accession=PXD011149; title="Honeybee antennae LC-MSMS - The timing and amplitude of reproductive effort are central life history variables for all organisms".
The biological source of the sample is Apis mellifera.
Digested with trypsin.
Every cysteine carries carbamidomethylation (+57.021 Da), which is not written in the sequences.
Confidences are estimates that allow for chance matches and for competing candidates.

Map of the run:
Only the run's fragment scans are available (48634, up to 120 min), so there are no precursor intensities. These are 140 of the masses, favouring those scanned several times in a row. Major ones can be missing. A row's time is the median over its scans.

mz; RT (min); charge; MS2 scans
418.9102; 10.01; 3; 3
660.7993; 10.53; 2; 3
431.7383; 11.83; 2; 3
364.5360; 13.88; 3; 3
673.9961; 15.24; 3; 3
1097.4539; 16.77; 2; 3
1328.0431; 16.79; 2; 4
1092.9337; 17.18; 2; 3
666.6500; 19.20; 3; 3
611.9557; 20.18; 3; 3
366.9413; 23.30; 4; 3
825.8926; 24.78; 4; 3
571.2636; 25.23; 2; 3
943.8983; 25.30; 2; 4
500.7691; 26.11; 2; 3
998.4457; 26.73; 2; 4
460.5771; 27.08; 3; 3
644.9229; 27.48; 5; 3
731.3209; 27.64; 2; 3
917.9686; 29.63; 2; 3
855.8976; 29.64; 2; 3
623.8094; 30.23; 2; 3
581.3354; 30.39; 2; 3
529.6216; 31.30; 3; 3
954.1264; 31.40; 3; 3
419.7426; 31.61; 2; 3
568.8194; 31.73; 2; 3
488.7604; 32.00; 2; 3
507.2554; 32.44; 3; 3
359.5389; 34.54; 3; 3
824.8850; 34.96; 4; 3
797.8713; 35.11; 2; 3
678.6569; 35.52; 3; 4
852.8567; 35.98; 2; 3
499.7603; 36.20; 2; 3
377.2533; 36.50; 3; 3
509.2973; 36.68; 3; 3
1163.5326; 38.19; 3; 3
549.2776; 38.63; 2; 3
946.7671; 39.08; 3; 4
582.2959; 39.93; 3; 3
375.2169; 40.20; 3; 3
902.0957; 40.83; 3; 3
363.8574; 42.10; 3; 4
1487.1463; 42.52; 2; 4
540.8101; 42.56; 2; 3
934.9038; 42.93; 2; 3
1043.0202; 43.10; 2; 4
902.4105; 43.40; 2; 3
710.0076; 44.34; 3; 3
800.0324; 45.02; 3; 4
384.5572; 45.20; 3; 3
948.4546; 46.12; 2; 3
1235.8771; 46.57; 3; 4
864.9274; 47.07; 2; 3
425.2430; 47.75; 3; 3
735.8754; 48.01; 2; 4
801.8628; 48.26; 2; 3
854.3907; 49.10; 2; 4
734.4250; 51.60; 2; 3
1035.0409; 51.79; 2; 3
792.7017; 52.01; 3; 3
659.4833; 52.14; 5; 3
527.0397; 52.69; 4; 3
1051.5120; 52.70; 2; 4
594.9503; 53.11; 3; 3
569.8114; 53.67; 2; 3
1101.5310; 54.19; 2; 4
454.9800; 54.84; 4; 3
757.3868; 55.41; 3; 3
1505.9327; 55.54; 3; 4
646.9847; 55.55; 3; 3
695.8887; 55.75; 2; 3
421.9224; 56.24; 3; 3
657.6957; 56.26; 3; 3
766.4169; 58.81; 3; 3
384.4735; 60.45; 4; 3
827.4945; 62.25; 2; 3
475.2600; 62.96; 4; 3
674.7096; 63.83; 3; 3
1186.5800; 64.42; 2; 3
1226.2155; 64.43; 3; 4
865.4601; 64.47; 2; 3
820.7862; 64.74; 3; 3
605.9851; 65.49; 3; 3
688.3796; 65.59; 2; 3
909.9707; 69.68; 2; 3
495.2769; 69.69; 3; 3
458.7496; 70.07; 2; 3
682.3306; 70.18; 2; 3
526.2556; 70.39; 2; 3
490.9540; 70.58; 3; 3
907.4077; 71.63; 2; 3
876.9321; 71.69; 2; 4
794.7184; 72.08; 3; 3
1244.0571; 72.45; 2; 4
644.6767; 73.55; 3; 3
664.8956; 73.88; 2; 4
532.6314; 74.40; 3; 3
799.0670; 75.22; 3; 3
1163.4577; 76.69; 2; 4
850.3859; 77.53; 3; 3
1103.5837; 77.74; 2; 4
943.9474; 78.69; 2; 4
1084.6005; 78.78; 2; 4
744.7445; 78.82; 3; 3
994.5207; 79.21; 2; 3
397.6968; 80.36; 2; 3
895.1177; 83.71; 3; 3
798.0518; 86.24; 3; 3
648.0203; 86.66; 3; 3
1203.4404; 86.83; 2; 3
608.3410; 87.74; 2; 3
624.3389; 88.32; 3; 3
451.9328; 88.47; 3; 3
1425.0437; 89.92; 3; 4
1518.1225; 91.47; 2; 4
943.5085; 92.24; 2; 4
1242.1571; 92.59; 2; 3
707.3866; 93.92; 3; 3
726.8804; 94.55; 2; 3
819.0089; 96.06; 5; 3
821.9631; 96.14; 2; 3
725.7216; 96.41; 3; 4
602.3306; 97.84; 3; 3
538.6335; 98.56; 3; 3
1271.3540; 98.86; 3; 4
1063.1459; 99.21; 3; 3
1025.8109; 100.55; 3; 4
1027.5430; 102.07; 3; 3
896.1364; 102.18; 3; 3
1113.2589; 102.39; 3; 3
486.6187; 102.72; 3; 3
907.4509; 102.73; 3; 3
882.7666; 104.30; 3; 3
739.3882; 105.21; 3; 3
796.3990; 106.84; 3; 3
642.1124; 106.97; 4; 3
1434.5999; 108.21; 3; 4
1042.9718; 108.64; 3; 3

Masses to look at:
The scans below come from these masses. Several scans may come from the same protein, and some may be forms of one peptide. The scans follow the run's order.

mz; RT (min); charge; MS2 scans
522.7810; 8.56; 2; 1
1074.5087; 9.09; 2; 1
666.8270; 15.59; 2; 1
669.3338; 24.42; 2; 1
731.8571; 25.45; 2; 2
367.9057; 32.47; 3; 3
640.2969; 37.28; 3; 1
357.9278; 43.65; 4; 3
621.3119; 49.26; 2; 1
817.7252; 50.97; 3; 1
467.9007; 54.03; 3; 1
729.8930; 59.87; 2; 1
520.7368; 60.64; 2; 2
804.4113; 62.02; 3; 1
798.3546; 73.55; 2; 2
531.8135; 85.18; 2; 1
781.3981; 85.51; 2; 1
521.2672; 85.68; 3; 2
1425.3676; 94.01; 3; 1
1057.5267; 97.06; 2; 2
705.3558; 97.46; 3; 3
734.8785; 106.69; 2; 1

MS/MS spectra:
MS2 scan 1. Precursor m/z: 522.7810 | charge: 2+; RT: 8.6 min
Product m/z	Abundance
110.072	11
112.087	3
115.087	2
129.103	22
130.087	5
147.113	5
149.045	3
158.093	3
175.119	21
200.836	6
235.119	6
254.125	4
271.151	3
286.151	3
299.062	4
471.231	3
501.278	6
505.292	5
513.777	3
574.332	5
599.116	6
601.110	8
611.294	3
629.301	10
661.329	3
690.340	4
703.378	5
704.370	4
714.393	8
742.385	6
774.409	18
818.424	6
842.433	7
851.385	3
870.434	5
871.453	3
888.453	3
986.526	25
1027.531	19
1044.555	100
Hits:
- NRAEASIQR, probability 0.99
Identified fragments: 175.119 (y1); 574.332 (y5); 703.378 (y6); 774.409 (y7); 271.151 (b2); 471.231 (b4); 629.301 (b6); 742.385 (b7); 158.093 (y1-NH3); 286.151 (y2-NH3); 254.125 (b2-NH3); 611.294 (b6-H2O); 714.393 (a7); 513.777 (precursor-H2O(2+)); 1044.555 (precursor); 112.087 (Imm-R-NH3)

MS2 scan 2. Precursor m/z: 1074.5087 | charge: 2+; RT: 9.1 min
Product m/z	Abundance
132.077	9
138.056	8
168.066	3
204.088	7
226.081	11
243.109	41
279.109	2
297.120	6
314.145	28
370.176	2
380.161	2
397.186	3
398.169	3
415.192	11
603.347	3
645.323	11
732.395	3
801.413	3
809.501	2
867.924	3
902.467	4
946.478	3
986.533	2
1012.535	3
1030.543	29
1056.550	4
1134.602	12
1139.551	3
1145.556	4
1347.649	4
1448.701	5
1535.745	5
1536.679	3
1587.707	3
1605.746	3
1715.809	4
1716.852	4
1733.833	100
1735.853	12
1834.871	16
Hits:
- NQATPTSTTTDQTRPAQSDK, probability 0.99
Identified fragments: 645.323 (y6); 801.413 (y7); 902.467 (y8); 1030.543 (y9); 1145.556 (y10); 1347.649 (y12); 1448.701 (y13); 1535.745 (y14); 1733.833 (y16); 1834.871 (y17); 243.109 (b2); 314.145 (b3); 415.192 (b4); 1012.535 (y9-H2O); 1715.809 (y16-H2O); 226.081 (b2-NH3); 297.120 (b3-NH3); 397.186 (b4-H2O); 398.169 (b4-NH3)

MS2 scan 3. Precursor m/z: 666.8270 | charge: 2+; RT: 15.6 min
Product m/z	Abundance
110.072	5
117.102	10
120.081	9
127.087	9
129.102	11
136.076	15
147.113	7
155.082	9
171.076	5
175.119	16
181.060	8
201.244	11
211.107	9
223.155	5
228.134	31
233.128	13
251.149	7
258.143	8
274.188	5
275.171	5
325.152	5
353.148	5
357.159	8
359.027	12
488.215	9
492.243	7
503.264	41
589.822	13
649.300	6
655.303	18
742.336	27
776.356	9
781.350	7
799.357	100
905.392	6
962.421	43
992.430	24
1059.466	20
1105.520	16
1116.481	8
Hits:
- VQISESGEPMQK, probability 0.99
Identified fragments: 147.113 (y1); 275.171 (y2); 503.264 (y4); 776.356 (y7); 905.392 (y8); 992.430 (y9); 1105.520 (y10); 228.134 (b2); 129.102 (y1-H2O); 258.143 (y2-NH3); 211.107 (b2-NH3); 357.159 (internal PMQ)
Apparently also in the isolation window: ESGPYGSYSTER, charge 2, m/z 666.79; its peaks: 175.119 (y1); 492.243 (y4); 655.303 (y5); 742.336 (y6); 799.357 (y7); 962.421 (y8); 1059.466 (y9)

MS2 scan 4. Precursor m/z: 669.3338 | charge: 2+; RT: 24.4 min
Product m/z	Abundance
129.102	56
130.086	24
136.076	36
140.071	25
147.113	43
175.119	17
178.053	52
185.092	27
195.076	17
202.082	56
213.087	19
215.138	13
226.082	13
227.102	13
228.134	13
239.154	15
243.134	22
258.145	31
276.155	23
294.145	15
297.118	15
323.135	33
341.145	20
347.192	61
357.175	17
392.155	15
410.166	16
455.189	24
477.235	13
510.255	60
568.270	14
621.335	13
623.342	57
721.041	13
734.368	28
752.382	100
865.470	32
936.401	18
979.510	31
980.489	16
Hits:
- ETQNIELYAEK, probability 0.99
Identified fragments: 147.113 (y1); 276.155 (y2); 347.192 (y3); 510.255 (y4); 623.342 (y5); 752.382 (y6); 865.470 (y7); 979.510 (y8); 129.102 (y1-H2O); 130.086 (y1-NH3); 258.145 (y2-H2O); 734.368 (y6-H2O); 213.087 (b2-H2O); 341.145 (b3-H2O); 455.189 (b4-H2O); 568.270 (b5-H2O); 215.138 (internal IE-CO); 228.134 (internal NI); 243.134 (internal IE); 357.175 (internal NIE); 477.235 (internal ELYA); 136.076 (Imm-Y)

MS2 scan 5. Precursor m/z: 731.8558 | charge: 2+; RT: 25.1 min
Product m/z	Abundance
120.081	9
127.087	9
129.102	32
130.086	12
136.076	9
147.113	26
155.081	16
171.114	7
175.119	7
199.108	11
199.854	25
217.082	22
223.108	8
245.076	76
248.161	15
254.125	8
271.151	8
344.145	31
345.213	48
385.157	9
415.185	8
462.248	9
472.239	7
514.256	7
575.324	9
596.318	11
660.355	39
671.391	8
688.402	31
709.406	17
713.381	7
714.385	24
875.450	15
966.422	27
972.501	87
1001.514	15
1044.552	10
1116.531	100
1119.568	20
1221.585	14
Hits:
- DEVFPSQPTSEVK, probability 0.99
Identified fragments: 147.113 (y1); 660.355 (y6); 875.450 (y8); 972.501 (y9); 1119.568 (y10); 245.076 (b2); 344.145 (b3); 129.102 (y1-H2O); 130.086 (y1-NH3); 217.082 (a2); 171.114 (internal PT-CO); 199.108 (internal PT); 415.185 (internal PTSE); 120.081 (Imm-F)

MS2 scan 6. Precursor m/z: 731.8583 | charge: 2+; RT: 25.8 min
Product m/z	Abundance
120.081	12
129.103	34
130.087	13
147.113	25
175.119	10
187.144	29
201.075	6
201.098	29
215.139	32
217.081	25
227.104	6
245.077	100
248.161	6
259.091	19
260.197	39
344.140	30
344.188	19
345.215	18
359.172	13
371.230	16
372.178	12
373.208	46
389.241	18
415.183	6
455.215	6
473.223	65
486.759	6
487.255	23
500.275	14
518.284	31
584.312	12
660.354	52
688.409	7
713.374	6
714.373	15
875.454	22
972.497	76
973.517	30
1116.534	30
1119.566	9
The same precursor as scan 5. Shared peaks include that scan's b2, b3, y1, y6, y8, y9 and y10.
Hits:
- DEVFPSQPTSEVK, probability 0.99
Identified fragments: 147.113 (y1); 660.354 (y6); 875.454 (y8); 972.497 (y9); 486.759 (y9(2+)); 1119.566 (y10); 245.077 (b2); 344.140 (b3); 129.103 (y1-H2O); 130.087 (y1-NH3); 217.081 (a2); 415.183 (internal PTSE); 120.081 (Imm-F)

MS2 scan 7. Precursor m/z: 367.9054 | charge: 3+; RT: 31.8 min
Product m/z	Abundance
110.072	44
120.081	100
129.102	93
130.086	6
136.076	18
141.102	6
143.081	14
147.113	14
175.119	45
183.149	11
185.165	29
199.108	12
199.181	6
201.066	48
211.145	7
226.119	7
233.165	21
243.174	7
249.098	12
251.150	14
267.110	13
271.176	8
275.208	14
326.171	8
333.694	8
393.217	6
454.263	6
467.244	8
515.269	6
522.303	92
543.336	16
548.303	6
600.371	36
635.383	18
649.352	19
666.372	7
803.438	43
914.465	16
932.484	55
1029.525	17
Hits: unknown

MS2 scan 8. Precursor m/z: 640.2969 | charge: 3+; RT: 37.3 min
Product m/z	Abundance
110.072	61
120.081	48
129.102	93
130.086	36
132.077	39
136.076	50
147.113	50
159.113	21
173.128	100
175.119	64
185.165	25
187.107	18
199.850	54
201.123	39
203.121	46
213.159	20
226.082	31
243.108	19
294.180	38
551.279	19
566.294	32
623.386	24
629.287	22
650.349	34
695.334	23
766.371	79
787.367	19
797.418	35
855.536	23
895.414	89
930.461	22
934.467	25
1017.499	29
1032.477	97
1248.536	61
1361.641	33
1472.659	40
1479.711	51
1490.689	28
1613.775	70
Hits:
- NQSVELTDHEAELYDR, probability 0.99
Identified fragments: 175.119 (y1); 566.294 (y4); 695.334 (y5); 766.371 (y6); 895.414 (y7); 1032.477 (y8); 1248.536 (y10); 1361.641 (y11); 1490.689 (y12); 243.108 (b2); 1472.659 (y12-H2O); 226.082 (b2-NH3); 159.113 (internal SV-CO); 187.107 (internal SV); 110.072 (Imm-H); 136.076 (Imm-Y)
Apparently also in the isolation window: IVVEPDLHSHLETSTSR, charge 3, m/z 640.67; its peaks: 213.159 (b2); 551.279 (y5); 930.461 (y8); 1017.499 (y9); 1479.711 (y13)

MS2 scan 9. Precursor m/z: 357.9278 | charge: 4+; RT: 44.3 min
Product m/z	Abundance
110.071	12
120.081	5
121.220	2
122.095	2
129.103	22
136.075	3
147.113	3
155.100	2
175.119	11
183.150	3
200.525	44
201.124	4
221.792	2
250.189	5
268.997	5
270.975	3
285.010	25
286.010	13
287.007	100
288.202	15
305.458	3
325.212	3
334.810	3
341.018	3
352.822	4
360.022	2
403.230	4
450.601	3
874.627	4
Hits: unidentified

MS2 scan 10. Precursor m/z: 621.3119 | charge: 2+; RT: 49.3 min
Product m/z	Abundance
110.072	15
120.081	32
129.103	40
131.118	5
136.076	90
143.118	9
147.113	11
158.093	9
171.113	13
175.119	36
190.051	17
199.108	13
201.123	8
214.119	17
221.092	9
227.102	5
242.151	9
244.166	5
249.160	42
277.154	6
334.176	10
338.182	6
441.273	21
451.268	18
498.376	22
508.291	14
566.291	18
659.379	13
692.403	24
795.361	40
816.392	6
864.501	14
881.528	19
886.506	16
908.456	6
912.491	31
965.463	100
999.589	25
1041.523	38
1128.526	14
Hits:
- LYGINDDLYR, probability 0.99
Identified fragments: 175.119 (y1); 338.182 (y2); 451.268 (y3); 566.291 (y4); 795.361 (y6); 908.456 (y7); 965.463 (y8); 1128.526 (y9); 277.154 (b2); 334.176 (b3); 158.093 (y1-NH3); 249.160 (a2); 143.118 (internal GI-CO); 171.113 (internal GI); 221.092 (internal YG); 136.076 (Imm-Y)

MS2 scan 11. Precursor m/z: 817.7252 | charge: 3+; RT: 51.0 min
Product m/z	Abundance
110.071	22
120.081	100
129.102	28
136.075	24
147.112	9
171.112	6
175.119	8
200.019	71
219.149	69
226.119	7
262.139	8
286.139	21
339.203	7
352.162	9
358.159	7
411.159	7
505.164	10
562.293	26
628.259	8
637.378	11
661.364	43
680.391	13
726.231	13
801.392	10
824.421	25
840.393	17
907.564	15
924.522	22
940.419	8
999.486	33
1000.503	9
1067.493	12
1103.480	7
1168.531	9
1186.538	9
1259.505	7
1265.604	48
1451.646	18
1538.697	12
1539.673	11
Hits:
- FVDGLMIHSGEPTNEYVNTATR, probability 0.90
Identified fragments: 175.119 (y1); 562.293 (y5); 661.364 (y6); 824.421 (y7); 1067.493 (y9); 1265.604 (y11); 1451.646 (y13); 1538.697 (y14); 1000.503 (b9); 1186.538 (b11); 1168.531 (b11-H2O); 219.149 (a2); 171.112 (internal GL); 286.139 (internal DGL); 411.159 (internal HSGE); 110.071 (Imm-H); 120.081 (Imm-F); 136.075 (Imm-Y)

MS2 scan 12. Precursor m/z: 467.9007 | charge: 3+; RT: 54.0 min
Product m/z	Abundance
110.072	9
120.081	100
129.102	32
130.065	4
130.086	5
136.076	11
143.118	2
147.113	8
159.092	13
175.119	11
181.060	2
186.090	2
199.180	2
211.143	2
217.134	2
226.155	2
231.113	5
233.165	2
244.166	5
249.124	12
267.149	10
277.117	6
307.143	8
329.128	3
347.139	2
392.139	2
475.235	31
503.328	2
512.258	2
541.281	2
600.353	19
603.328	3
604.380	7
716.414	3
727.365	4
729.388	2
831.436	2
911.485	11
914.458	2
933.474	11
Hits:
- FFEFDLKPACK, probability 0.98
Identified fragments: 147.113 (y1); 307.143 (y2); 475.235 (y4); 603.328 (y5); 716.414 (y6); 831.436 (y7); 129.102 (y1-H2O); 130.086 (y1-NH3); 267.149 (a2); 226.155 (internal KP); 249.124 (internal FE-CO); 277.117 (internal FE); 329.128 (internal PAC); 120.081 (Imm-F)

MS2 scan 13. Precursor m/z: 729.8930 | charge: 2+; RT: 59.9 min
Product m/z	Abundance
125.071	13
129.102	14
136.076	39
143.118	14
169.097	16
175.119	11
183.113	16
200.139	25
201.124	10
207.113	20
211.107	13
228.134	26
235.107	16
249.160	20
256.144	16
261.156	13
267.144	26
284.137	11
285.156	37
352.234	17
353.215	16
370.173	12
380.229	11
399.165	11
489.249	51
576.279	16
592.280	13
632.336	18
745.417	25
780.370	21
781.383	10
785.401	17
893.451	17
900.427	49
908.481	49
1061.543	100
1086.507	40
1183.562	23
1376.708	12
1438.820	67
Hits:
- QVGIPAIGFSPMNK, probability 0.99
Identified fragments: 261.156 (y2); 489.249 (y4); 576.279 (y5); 780.370 (y7); 893.451 (y8); 1061.543 (y10); 228.134 (b2); 285.156 (b3); 129.102 (y1-H2O); 211.107 (b2-NH3); 267.144 (b3-H2O); 380.229 (b4-H2O); 200.139 (a2)
Apparently also in the isolation window: LYPWDSSSTYIK, charge 2, m/z 730.36; its peaks: 785.401 (y7); 900.427 (y8); 1086.507 (y9); 1183.562 (y10)

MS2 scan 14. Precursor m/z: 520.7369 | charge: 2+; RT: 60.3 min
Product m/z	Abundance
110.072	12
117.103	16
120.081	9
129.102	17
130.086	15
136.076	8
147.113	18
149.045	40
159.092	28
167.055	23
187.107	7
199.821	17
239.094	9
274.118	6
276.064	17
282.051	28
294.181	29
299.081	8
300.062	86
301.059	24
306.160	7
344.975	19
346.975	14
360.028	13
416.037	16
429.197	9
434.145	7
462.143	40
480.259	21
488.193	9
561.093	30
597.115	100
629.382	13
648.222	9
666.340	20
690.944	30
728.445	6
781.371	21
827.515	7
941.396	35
Hits:
- VCDWWFK, probability 0.99
Identified fragments: 147.113 (y1); 294.181 (y2); 480.259 (y3); 666.340 (y4); 781.371 (y5); 941.396 (y6); 129.102 (y1-H2O); 130.086 (y1-NH3); 462.143 (internal CDW); 488.193 (internal DWW); 648.222 (internal CDWW); 120.081 (Imm-F); 159.092 (Imm-W)

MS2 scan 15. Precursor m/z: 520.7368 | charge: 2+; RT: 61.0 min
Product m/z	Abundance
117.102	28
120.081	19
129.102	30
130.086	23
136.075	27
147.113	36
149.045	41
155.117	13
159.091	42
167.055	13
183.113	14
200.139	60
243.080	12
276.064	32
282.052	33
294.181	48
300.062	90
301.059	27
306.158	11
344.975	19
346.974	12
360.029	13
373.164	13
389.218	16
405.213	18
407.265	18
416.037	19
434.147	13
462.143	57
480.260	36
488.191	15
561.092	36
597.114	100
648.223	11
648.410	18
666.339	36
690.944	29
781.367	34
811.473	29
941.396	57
The same precursor as scan 14. The peaks in common include that scan's y1, y2, y3, y4, y5 and y6.
Hits:
- VCDWWFK, probability 0.99
Identified fragments: 147.113 (y1); 294.181 (y2); 480.260 (y3); 666.339 (y4); 781.367 (y5); 941.396 (y6); 129.102 (y1-H2O); 130.086 (y1-NH3); 462.143 (internal CDW); 488.191 (internal DWW); 648.223 (internal CDWW); 120.081 (Imm-F); 159.091 (Imm-W)

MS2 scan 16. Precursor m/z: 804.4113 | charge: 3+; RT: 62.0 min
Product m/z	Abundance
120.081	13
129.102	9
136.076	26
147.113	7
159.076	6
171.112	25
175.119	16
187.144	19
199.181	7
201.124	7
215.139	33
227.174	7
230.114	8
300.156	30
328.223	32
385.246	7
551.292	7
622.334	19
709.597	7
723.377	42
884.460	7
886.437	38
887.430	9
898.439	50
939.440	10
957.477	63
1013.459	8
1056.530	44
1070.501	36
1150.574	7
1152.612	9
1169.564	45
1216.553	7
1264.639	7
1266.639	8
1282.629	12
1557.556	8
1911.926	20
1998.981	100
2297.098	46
Hits:
- IGELSNNRPLTCVAYTAFQTR, probability 0.99
Identified fragments: 175.119 (y1); 551.292 (y4); 622.334 (y5); 723.377 (y6); 886.437 (y7); 957.477 (y8); 1056.530 (y9); 1911.926 (y16); 1998.981 (y17); 171.112 (b2); 300.156 (b3); 884.460 (b8); 187.144 (internal LT-CO); 201.124 (internal LS); 215.139 (internal LT); 230.114 (internal QT); 120.081 (Imm-F); 136.076 (Imm-Y)

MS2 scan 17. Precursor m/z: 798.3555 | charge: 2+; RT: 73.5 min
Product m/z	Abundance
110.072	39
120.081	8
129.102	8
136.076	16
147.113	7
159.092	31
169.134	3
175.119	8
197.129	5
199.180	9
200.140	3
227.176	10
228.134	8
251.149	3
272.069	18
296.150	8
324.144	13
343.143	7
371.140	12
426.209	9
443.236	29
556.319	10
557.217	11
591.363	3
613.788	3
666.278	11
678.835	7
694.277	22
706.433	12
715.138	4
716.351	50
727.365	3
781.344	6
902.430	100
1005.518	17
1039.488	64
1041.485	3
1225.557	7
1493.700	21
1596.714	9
Hits:
- CQ(-nh3)VWHWCLPNGR, probability 0.75
Identified fragments: 175.119 (y1); 443.236 (y4); 556.319 (y5); 716.351 (y6); 902.430 (y7); 1039.488 (y8); 1225.557 (y9); 272.069 (b2); 371.140 (b3); 557.217 (b4); 694.277 (b5); 426.209 (y4-NH3); 343.143 (a3); 666.278 (a5); 296.150 (internal WH-CO); 324.144 (internal WH); 110.072 (Imm-H); 159.092 (Imm-W)

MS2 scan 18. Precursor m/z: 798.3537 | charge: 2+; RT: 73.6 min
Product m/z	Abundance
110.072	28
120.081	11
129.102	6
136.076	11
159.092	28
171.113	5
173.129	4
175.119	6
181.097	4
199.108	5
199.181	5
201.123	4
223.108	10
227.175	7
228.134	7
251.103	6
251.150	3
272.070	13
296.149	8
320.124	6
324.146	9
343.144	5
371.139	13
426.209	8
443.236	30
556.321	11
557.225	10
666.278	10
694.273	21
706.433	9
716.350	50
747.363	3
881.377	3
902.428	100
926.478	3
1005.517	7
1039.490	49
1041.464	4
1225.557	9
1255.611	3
Hits:
- CQ(-nh3)VWHWCLPNGR, probability 0.75
Identified fragments: 175.119 (y1); 443.236 (y4); 556.321 (y5); 716.350 (y6); 902.428 (y7); 1039.490 (y8); 1225.557 (y9); 272.070 (b2); 371.139 (b3); 557.225 (b4); 694.273 (b5); 426.209 (y4-NH3); 343.144 (a3); 666.278 (a5); 296.149 (internal WH-CO); 324.146 (internal WH); 110.072 (Imm-H); 159.092 (Imm-W)

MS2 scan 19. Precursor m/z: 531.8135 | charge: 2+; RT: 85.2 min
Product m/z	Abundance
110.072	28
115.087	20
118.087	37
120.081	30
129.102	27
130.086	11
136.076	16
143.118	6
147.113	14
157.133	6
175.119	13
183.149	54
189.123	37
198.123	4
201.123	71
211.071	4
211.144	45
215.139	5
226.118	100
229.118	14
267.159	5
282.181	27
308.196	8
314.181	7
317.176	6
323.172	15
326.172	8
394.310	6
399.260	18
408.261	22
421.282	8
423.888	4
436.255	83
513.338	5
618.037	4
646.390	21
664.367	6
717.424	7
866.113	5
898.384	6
Hits:
- DLPQPIPLAV, probability 0.99
Identified fragments: 118.087 (y1); 189.123 (y2); 399.260 (y4); 229.118 (b2); 326.172 (b3); 664.367 (b6); 201.123 (a2); 282.181 (internal PLA); 308.196 (internal PIP); 323.172 (internal PQP); 421.282 (internal PIPL); 436.255 (internal LPQP); 646.390 (internal PQPIPL)

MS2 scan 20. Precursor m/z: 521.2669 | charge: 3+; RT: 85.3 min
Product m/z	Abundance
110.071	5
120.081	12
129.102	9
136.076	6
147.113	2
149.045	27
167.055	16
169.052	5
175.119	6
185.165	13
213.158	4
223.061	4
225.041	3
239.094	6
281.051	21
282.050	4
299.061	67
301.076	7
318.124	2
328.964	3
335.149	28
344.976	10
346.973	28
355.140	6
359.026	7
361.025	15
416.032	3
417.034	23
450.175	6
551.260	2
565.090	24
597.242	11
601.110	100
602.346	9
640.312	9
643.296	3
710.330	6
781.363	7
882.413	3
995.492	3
Hits:
- VIPPCLTAIFDCR, probability 0.99
Identified fragments: 175.119 (y1); 335.149 (y2); 450.175 (y3); 597.242 (y4); 710.330 (y5); 781.363 (y6); 882.413 (y7); 995.492 (y8); 213.158 (b2); 318.124 (y2-NH3); 185.165 (a2); 120.081 (Imm-F)

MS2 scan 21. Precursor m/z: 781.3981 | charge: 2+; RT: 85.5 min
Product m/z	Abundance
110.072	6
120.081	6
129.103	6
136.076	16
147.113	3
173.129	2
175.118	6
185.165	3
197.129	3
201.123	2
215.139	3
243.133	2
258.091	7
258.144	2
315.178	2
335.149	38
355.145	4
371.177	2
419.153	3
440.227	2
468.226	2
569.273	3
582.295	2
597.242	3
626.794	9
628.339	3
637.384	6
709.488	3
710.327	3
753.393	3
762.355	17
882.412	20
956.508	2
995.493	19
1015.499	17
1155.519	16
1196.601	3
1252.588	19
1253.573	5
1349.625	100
The same neutral mass as scan 20, in a different charge state and at about the same time. The peaks in common include scan 20's y1, y2, y4, y5, y7 and y8.
Hits:
- VIPPCLTAIFDCR, probability 0.99
Identified fragments: 175.118 (y1); 335.149 (y2); 597.242 (y4); 710.327 (y5); 882.412 (y7); 995.493 (y8); 1155.519 (y9); 1252.588 (y10); 626.794 (y10(2+)); 1349.625 (y11); 185.165 (a2); 197.129 (internal LT-H2O); 215.139 (internal LT); 258.091 (internal PC); 355.145 (internal PPC); 468.226 (internal IPPC); 569.273 (internal PPCLT); 120.081 (Imm-F)

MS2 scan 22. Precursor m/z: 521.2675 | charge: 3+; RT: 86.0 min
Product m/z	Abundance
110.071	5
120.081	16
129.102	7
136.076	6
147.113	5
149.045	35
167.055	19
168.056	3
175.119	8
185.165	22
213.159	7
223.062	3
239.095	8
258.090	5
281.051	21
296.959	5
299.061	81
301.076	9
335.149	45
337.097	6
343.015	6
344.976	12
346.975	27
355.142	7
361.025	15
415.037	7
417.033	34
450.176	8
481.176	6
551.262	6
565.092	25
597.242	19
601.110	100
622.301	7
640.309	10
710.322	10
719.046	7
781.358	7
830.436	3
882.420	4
Same neutral mass as scan 21, at another charge. Shared peaks include scan 21's y1, y2, y4, y5 and y7.
Hits:
- VIPPCLTAIFDCR, probability 0.99
Identified fragments: 175.119 (y1); 335.149 (y2); 450.176 (y3); 597.242 (y4); 710.322 (y5); 781.358 (y6); 882.420 (y7); 213.159 (b2); 185.165 (a2); 355.142 (internal PPC); 640.309 (internal PPCLTA); 120.081 (Imm-F)

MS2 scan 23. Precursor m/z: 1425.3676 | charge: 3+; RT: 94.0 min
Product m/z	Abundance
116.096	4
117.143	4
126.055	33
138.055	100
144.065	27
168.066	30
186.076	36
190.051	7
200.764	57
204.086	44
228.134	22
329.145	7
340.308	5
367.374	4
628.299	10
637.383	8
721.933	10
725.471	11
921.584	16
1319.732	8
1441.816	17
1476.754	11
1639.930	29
Hits: unassigned

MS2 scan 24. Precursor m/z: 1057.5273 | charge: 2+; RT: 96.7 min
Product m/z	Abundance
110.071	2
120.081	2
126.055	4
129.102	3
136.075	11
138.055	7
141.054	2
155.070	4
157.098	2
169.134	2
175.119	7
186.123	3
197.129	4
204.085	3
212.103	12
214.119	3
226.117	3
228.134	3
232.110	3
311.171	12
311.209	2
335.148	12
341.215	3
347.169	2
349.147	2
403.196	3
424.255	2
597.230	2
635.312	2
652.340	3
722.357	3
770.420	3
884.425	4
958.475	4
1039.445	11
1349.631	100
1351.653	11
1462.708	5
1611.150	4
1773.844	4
Against scan 21, this peptide measures about 552.26 Da heavier. The peaks in common include that scan's y1, y2 and y11.
Hits:
- GGVQPNVIPPCLTAIFDCR, probability 0.90
Identified fragments: 175.119 (y1); 335.148 (y2); 1349.631 (y11); 1462.708 (y12); 214.119 (b3); 652.340 (b7); 635.312 (b7-NH3); 186.123 (a3); 129.102 (internal GV-CO); 157.098 (internal GV); 212.103 (internal PN); 226.117 (internal QP); 228.134 (internal VQ); 311.171 (internal PNV); 424.255 (internal PNVI); 120.081 (Imm-F)

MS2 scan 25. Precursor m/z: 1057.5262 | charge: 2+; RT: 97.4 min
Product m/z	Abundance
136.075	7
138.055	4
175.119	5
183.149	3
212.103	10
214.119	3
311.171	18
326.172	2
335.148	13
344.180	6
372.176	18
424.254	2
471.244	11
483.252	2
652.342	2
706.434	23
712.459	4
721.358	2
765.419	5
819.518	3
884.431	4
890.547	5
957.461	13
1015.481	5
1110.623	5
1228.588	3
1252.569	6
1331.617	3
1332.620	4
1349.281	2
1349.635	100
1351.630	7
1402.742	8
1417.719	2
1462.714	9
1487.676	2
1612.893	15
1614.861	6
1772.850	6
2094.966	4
Same precursor as scan 24. Recurring here: that scan's b3, b7, y1, y2, y11 and y12.
Hits:
- GGVQPNVIPPCLTAIFDCR, probability 0.90
Identified fragments: 175.119 (y1); 335.148 (y2); 1252.569 (y10); 1349.635 (y11); 1462.714 (y12); 1772.850 (y15); 214.119 (b3); 652.342 (b7); 765.419 (b8); 1331.617 (y11-H2O); 1332.620 (y11-NH3); 212.103 (internal PN); 311.171 (internal PNV); 424.254 (internal PNVI)

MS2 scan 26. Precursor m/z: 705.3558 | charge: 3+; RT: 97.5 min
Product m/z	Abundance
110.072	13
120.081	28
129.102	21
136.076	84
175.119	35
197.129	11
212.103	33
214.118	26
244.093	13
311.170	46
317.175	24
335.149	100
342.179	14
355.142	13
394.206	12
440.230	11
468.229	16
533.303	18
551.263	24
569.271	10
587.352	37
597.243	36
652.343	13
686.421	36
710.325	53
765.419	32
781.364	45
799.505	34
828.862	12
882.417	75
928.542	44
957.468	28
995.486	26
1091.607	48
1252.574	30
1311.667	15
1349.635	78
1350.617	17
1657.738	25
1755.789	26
Same neutral mass as scan 24, at another charge. The peaks in common include scan 24's b3, b7, y1, y2 and y11.
Hits:
- GGVQPNVIPPCLTAIFDCR, probability 0.99
Identified fragments: 175.119 (y1); 335.149 (y2); 597.243 (y4); 710.325 (y5); 781.364 (y6); 882.417 (y7); 995.486 (y8); 1252.574 (y10); 1349.635 (y11); 214.118 (b3); 342.179 (b4); 652.343 (b7); 765.419 (b8); 569.271 (y9-H2O(2+)); 212.103 (internal PN); 311.170 (internal PNV); 355.142 (internal PPC); 468.229 (internal IPPC); 120.081 (Imm-F)

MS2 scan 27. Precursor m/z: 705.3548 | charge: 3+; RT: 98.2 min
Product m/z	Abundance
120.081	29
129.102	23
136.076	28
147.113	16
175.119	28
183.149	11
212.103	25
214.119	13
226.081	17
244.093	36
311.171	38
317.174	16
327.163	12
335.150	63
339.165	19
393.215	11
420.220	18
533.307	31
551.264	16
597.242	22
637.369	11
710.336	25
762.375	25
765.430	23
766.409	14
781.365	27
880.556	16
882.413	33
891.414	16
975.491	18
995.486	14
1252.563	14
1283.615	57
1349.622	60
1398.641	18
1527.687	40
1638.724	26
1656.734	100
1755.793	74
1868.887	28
The same neutral mass as scan 24, at another charge. Recurring here: scan 24's b3, y1, y2 and y11.
Hits:
- GGVQPNVIPPCLTAIFDCR, probability 0.99
Identified fragments: 175.119 (y1); 335.150 (y2); 597.242 (y4); 710.336 (y5); 781.365 (y6); 882.413 (y7); 995.486 (y8); 1252.563 (y10); 1349.622 (y11); 214.119 (b3); 765.430 (b8); 311.171 (internal PNV); 120.081 (Imm-F)

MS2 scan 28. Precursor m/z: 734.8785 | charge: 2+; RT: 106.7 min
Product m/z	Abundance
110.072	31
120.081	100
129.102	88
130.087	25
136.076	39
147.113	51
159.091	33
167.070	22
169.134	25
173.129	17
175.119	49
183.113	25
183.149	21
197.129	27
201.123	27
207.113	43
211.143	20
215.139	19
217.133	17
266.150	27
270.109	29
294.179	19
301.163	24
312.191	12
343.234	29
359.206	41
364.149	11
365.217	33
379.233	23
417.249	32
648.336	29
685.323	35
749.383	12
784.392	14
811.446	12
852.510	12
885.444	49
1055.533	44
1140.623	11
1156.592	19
Hits:
- LDDSNLFWIAFK, probability 0.75
Identified fragments: 147.113 (y1); 294.179 (y2); 365.217 (y3); 811.446 (y6); 129.102 (y1-H2O); 130.087 (y1-NH3); 201.123 (a2); 120.081 (Imm-F); 159.091 (Imm-W)

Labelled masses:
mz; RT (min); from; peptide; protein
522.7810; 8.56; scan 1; NRAEASIQR; SUMO-activating enzyme subunit 1 (A0A7M7R510)
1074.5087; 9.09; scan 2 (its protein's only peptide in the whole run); NQATPTSTTTDQTRPAQSDK; non-specific serine/threonine protein kinase (A0A7M7GCF9) (rests on one peptide)
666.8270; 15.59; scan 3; VQISESGEPMQK; SUMO-activating enzyme subunit 1 (A0A7M7R510)
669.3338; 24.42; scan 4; ETQNIELYAEK; 40S ribosomal protein S3 (A0A7M7TFN6)
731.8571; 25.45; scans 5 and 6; DEVFPSQPTSEVK; 40S ribosomal protein S3 (A0A7M7TFN6)
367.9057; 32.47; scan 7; unknown; -
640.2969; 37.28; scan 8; NQSVELTDHEAELYDR; SUMO-activating enzyme subunit 1 (A0A7M7R510)
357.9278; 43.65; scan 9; unknown; -
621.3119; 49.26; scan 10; LYGINDDLYR; Uncharacterized protein LOC727129 (A0A7M7FZE9)
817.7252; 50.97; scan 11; FVDGLMIHSGEPTNEYVNTATR; 40S ribosomal protein S3 (A0A7M7TFN6)
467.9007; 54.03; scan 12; FFEFDLKPACK; LIM domain-containing protein (A0A7M7IX92)
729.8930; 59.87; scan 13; QVGIPAIGFSPMNK; N-acyl-aliphatic-L-amino acid amidohydrolase (A0A7M7TEU7)
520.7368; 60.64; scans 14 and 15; VCDWWFK; Uncharacterized protein LOC727129 (A0A7M7FZE9)
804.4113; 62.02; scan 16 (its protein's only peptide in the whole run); IGELSNNRPLTCVAYTAFQTR; Phosphodiesterase (A0A7M7R5E3) (rests on one peptide)
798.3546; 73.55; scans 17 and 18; CQ(-nh3)VWHWCLPNGR (uncertain); Uncharacterized protein LOC727129 (A0A7M7FZE9), if the peptide is right
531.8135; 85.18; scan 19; DLPQPIPLAV; 40S ribosomal protein S3 (A0A7M7TFN6)
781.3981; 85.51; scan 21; VIPPCLTAIFDCR; N-acyl-aliphatic-L-amino acid amidohydrolase (A0A7M7TEU7)
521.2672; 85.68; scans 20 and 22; VIPPCLTAIFDCR; N-acyl-aliphatic-L-amino acid amidohydrolase (A0A7M7TEU7)
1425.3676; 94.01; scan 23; unknown; -
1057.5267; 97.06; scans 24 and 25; GGVQPNVIPPCLTAIFDCR; N-acyl-aliphatic-L-amino acid amidohydrolase (A0A7M7TEU7)
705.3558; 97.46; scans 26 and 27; GGVQPNVIPPCLTAIFDCR; N-acyl-aliphatic-L-amino acid amidohydrolase (A0A7M7TEU7)
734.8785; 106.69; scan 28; LDDSNLFWIAFK (uncertain); N-acyl-aliphatic-L-amino acid amidohydrolase (A0A7M7TEU7), if the peptide is right

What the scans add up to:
- Scans 1, 3 and 8: 3 peptides of SUMO-activating enzyme subunit 1 (LOC410872, A0A7M7R510). These scans cover residues 6-21, 90-98 and 184-195 of its 334 residues.
- Scans 4, 5, 6, 11 and 19: 4 peptides of 40S ribosomal protein S3 (551330, A0A7M7TFN6). These scans cover residues 82-92, 154-175, 217-229 and 233-242 of its 242 residues.
- Scans 10, 14 and 15: 2 peptides of Uncharacterized protein LOC727129 (727129, A0A7M7FZE9). These scans cover residues 93-99 and 108-117 of its 124 residues. Scans 17 and 18 may belong here too.
- Scans 13, 20, 21, 22, 24, 25, 26 and 27: 3 peptides of N-acyl-aliphatic-L-amino acid amidohydrolase (408969, A0A7M7TEU7). These scans cover residues 258-276 and 354-367 of its 401 residues. Scan 28 may belong here too.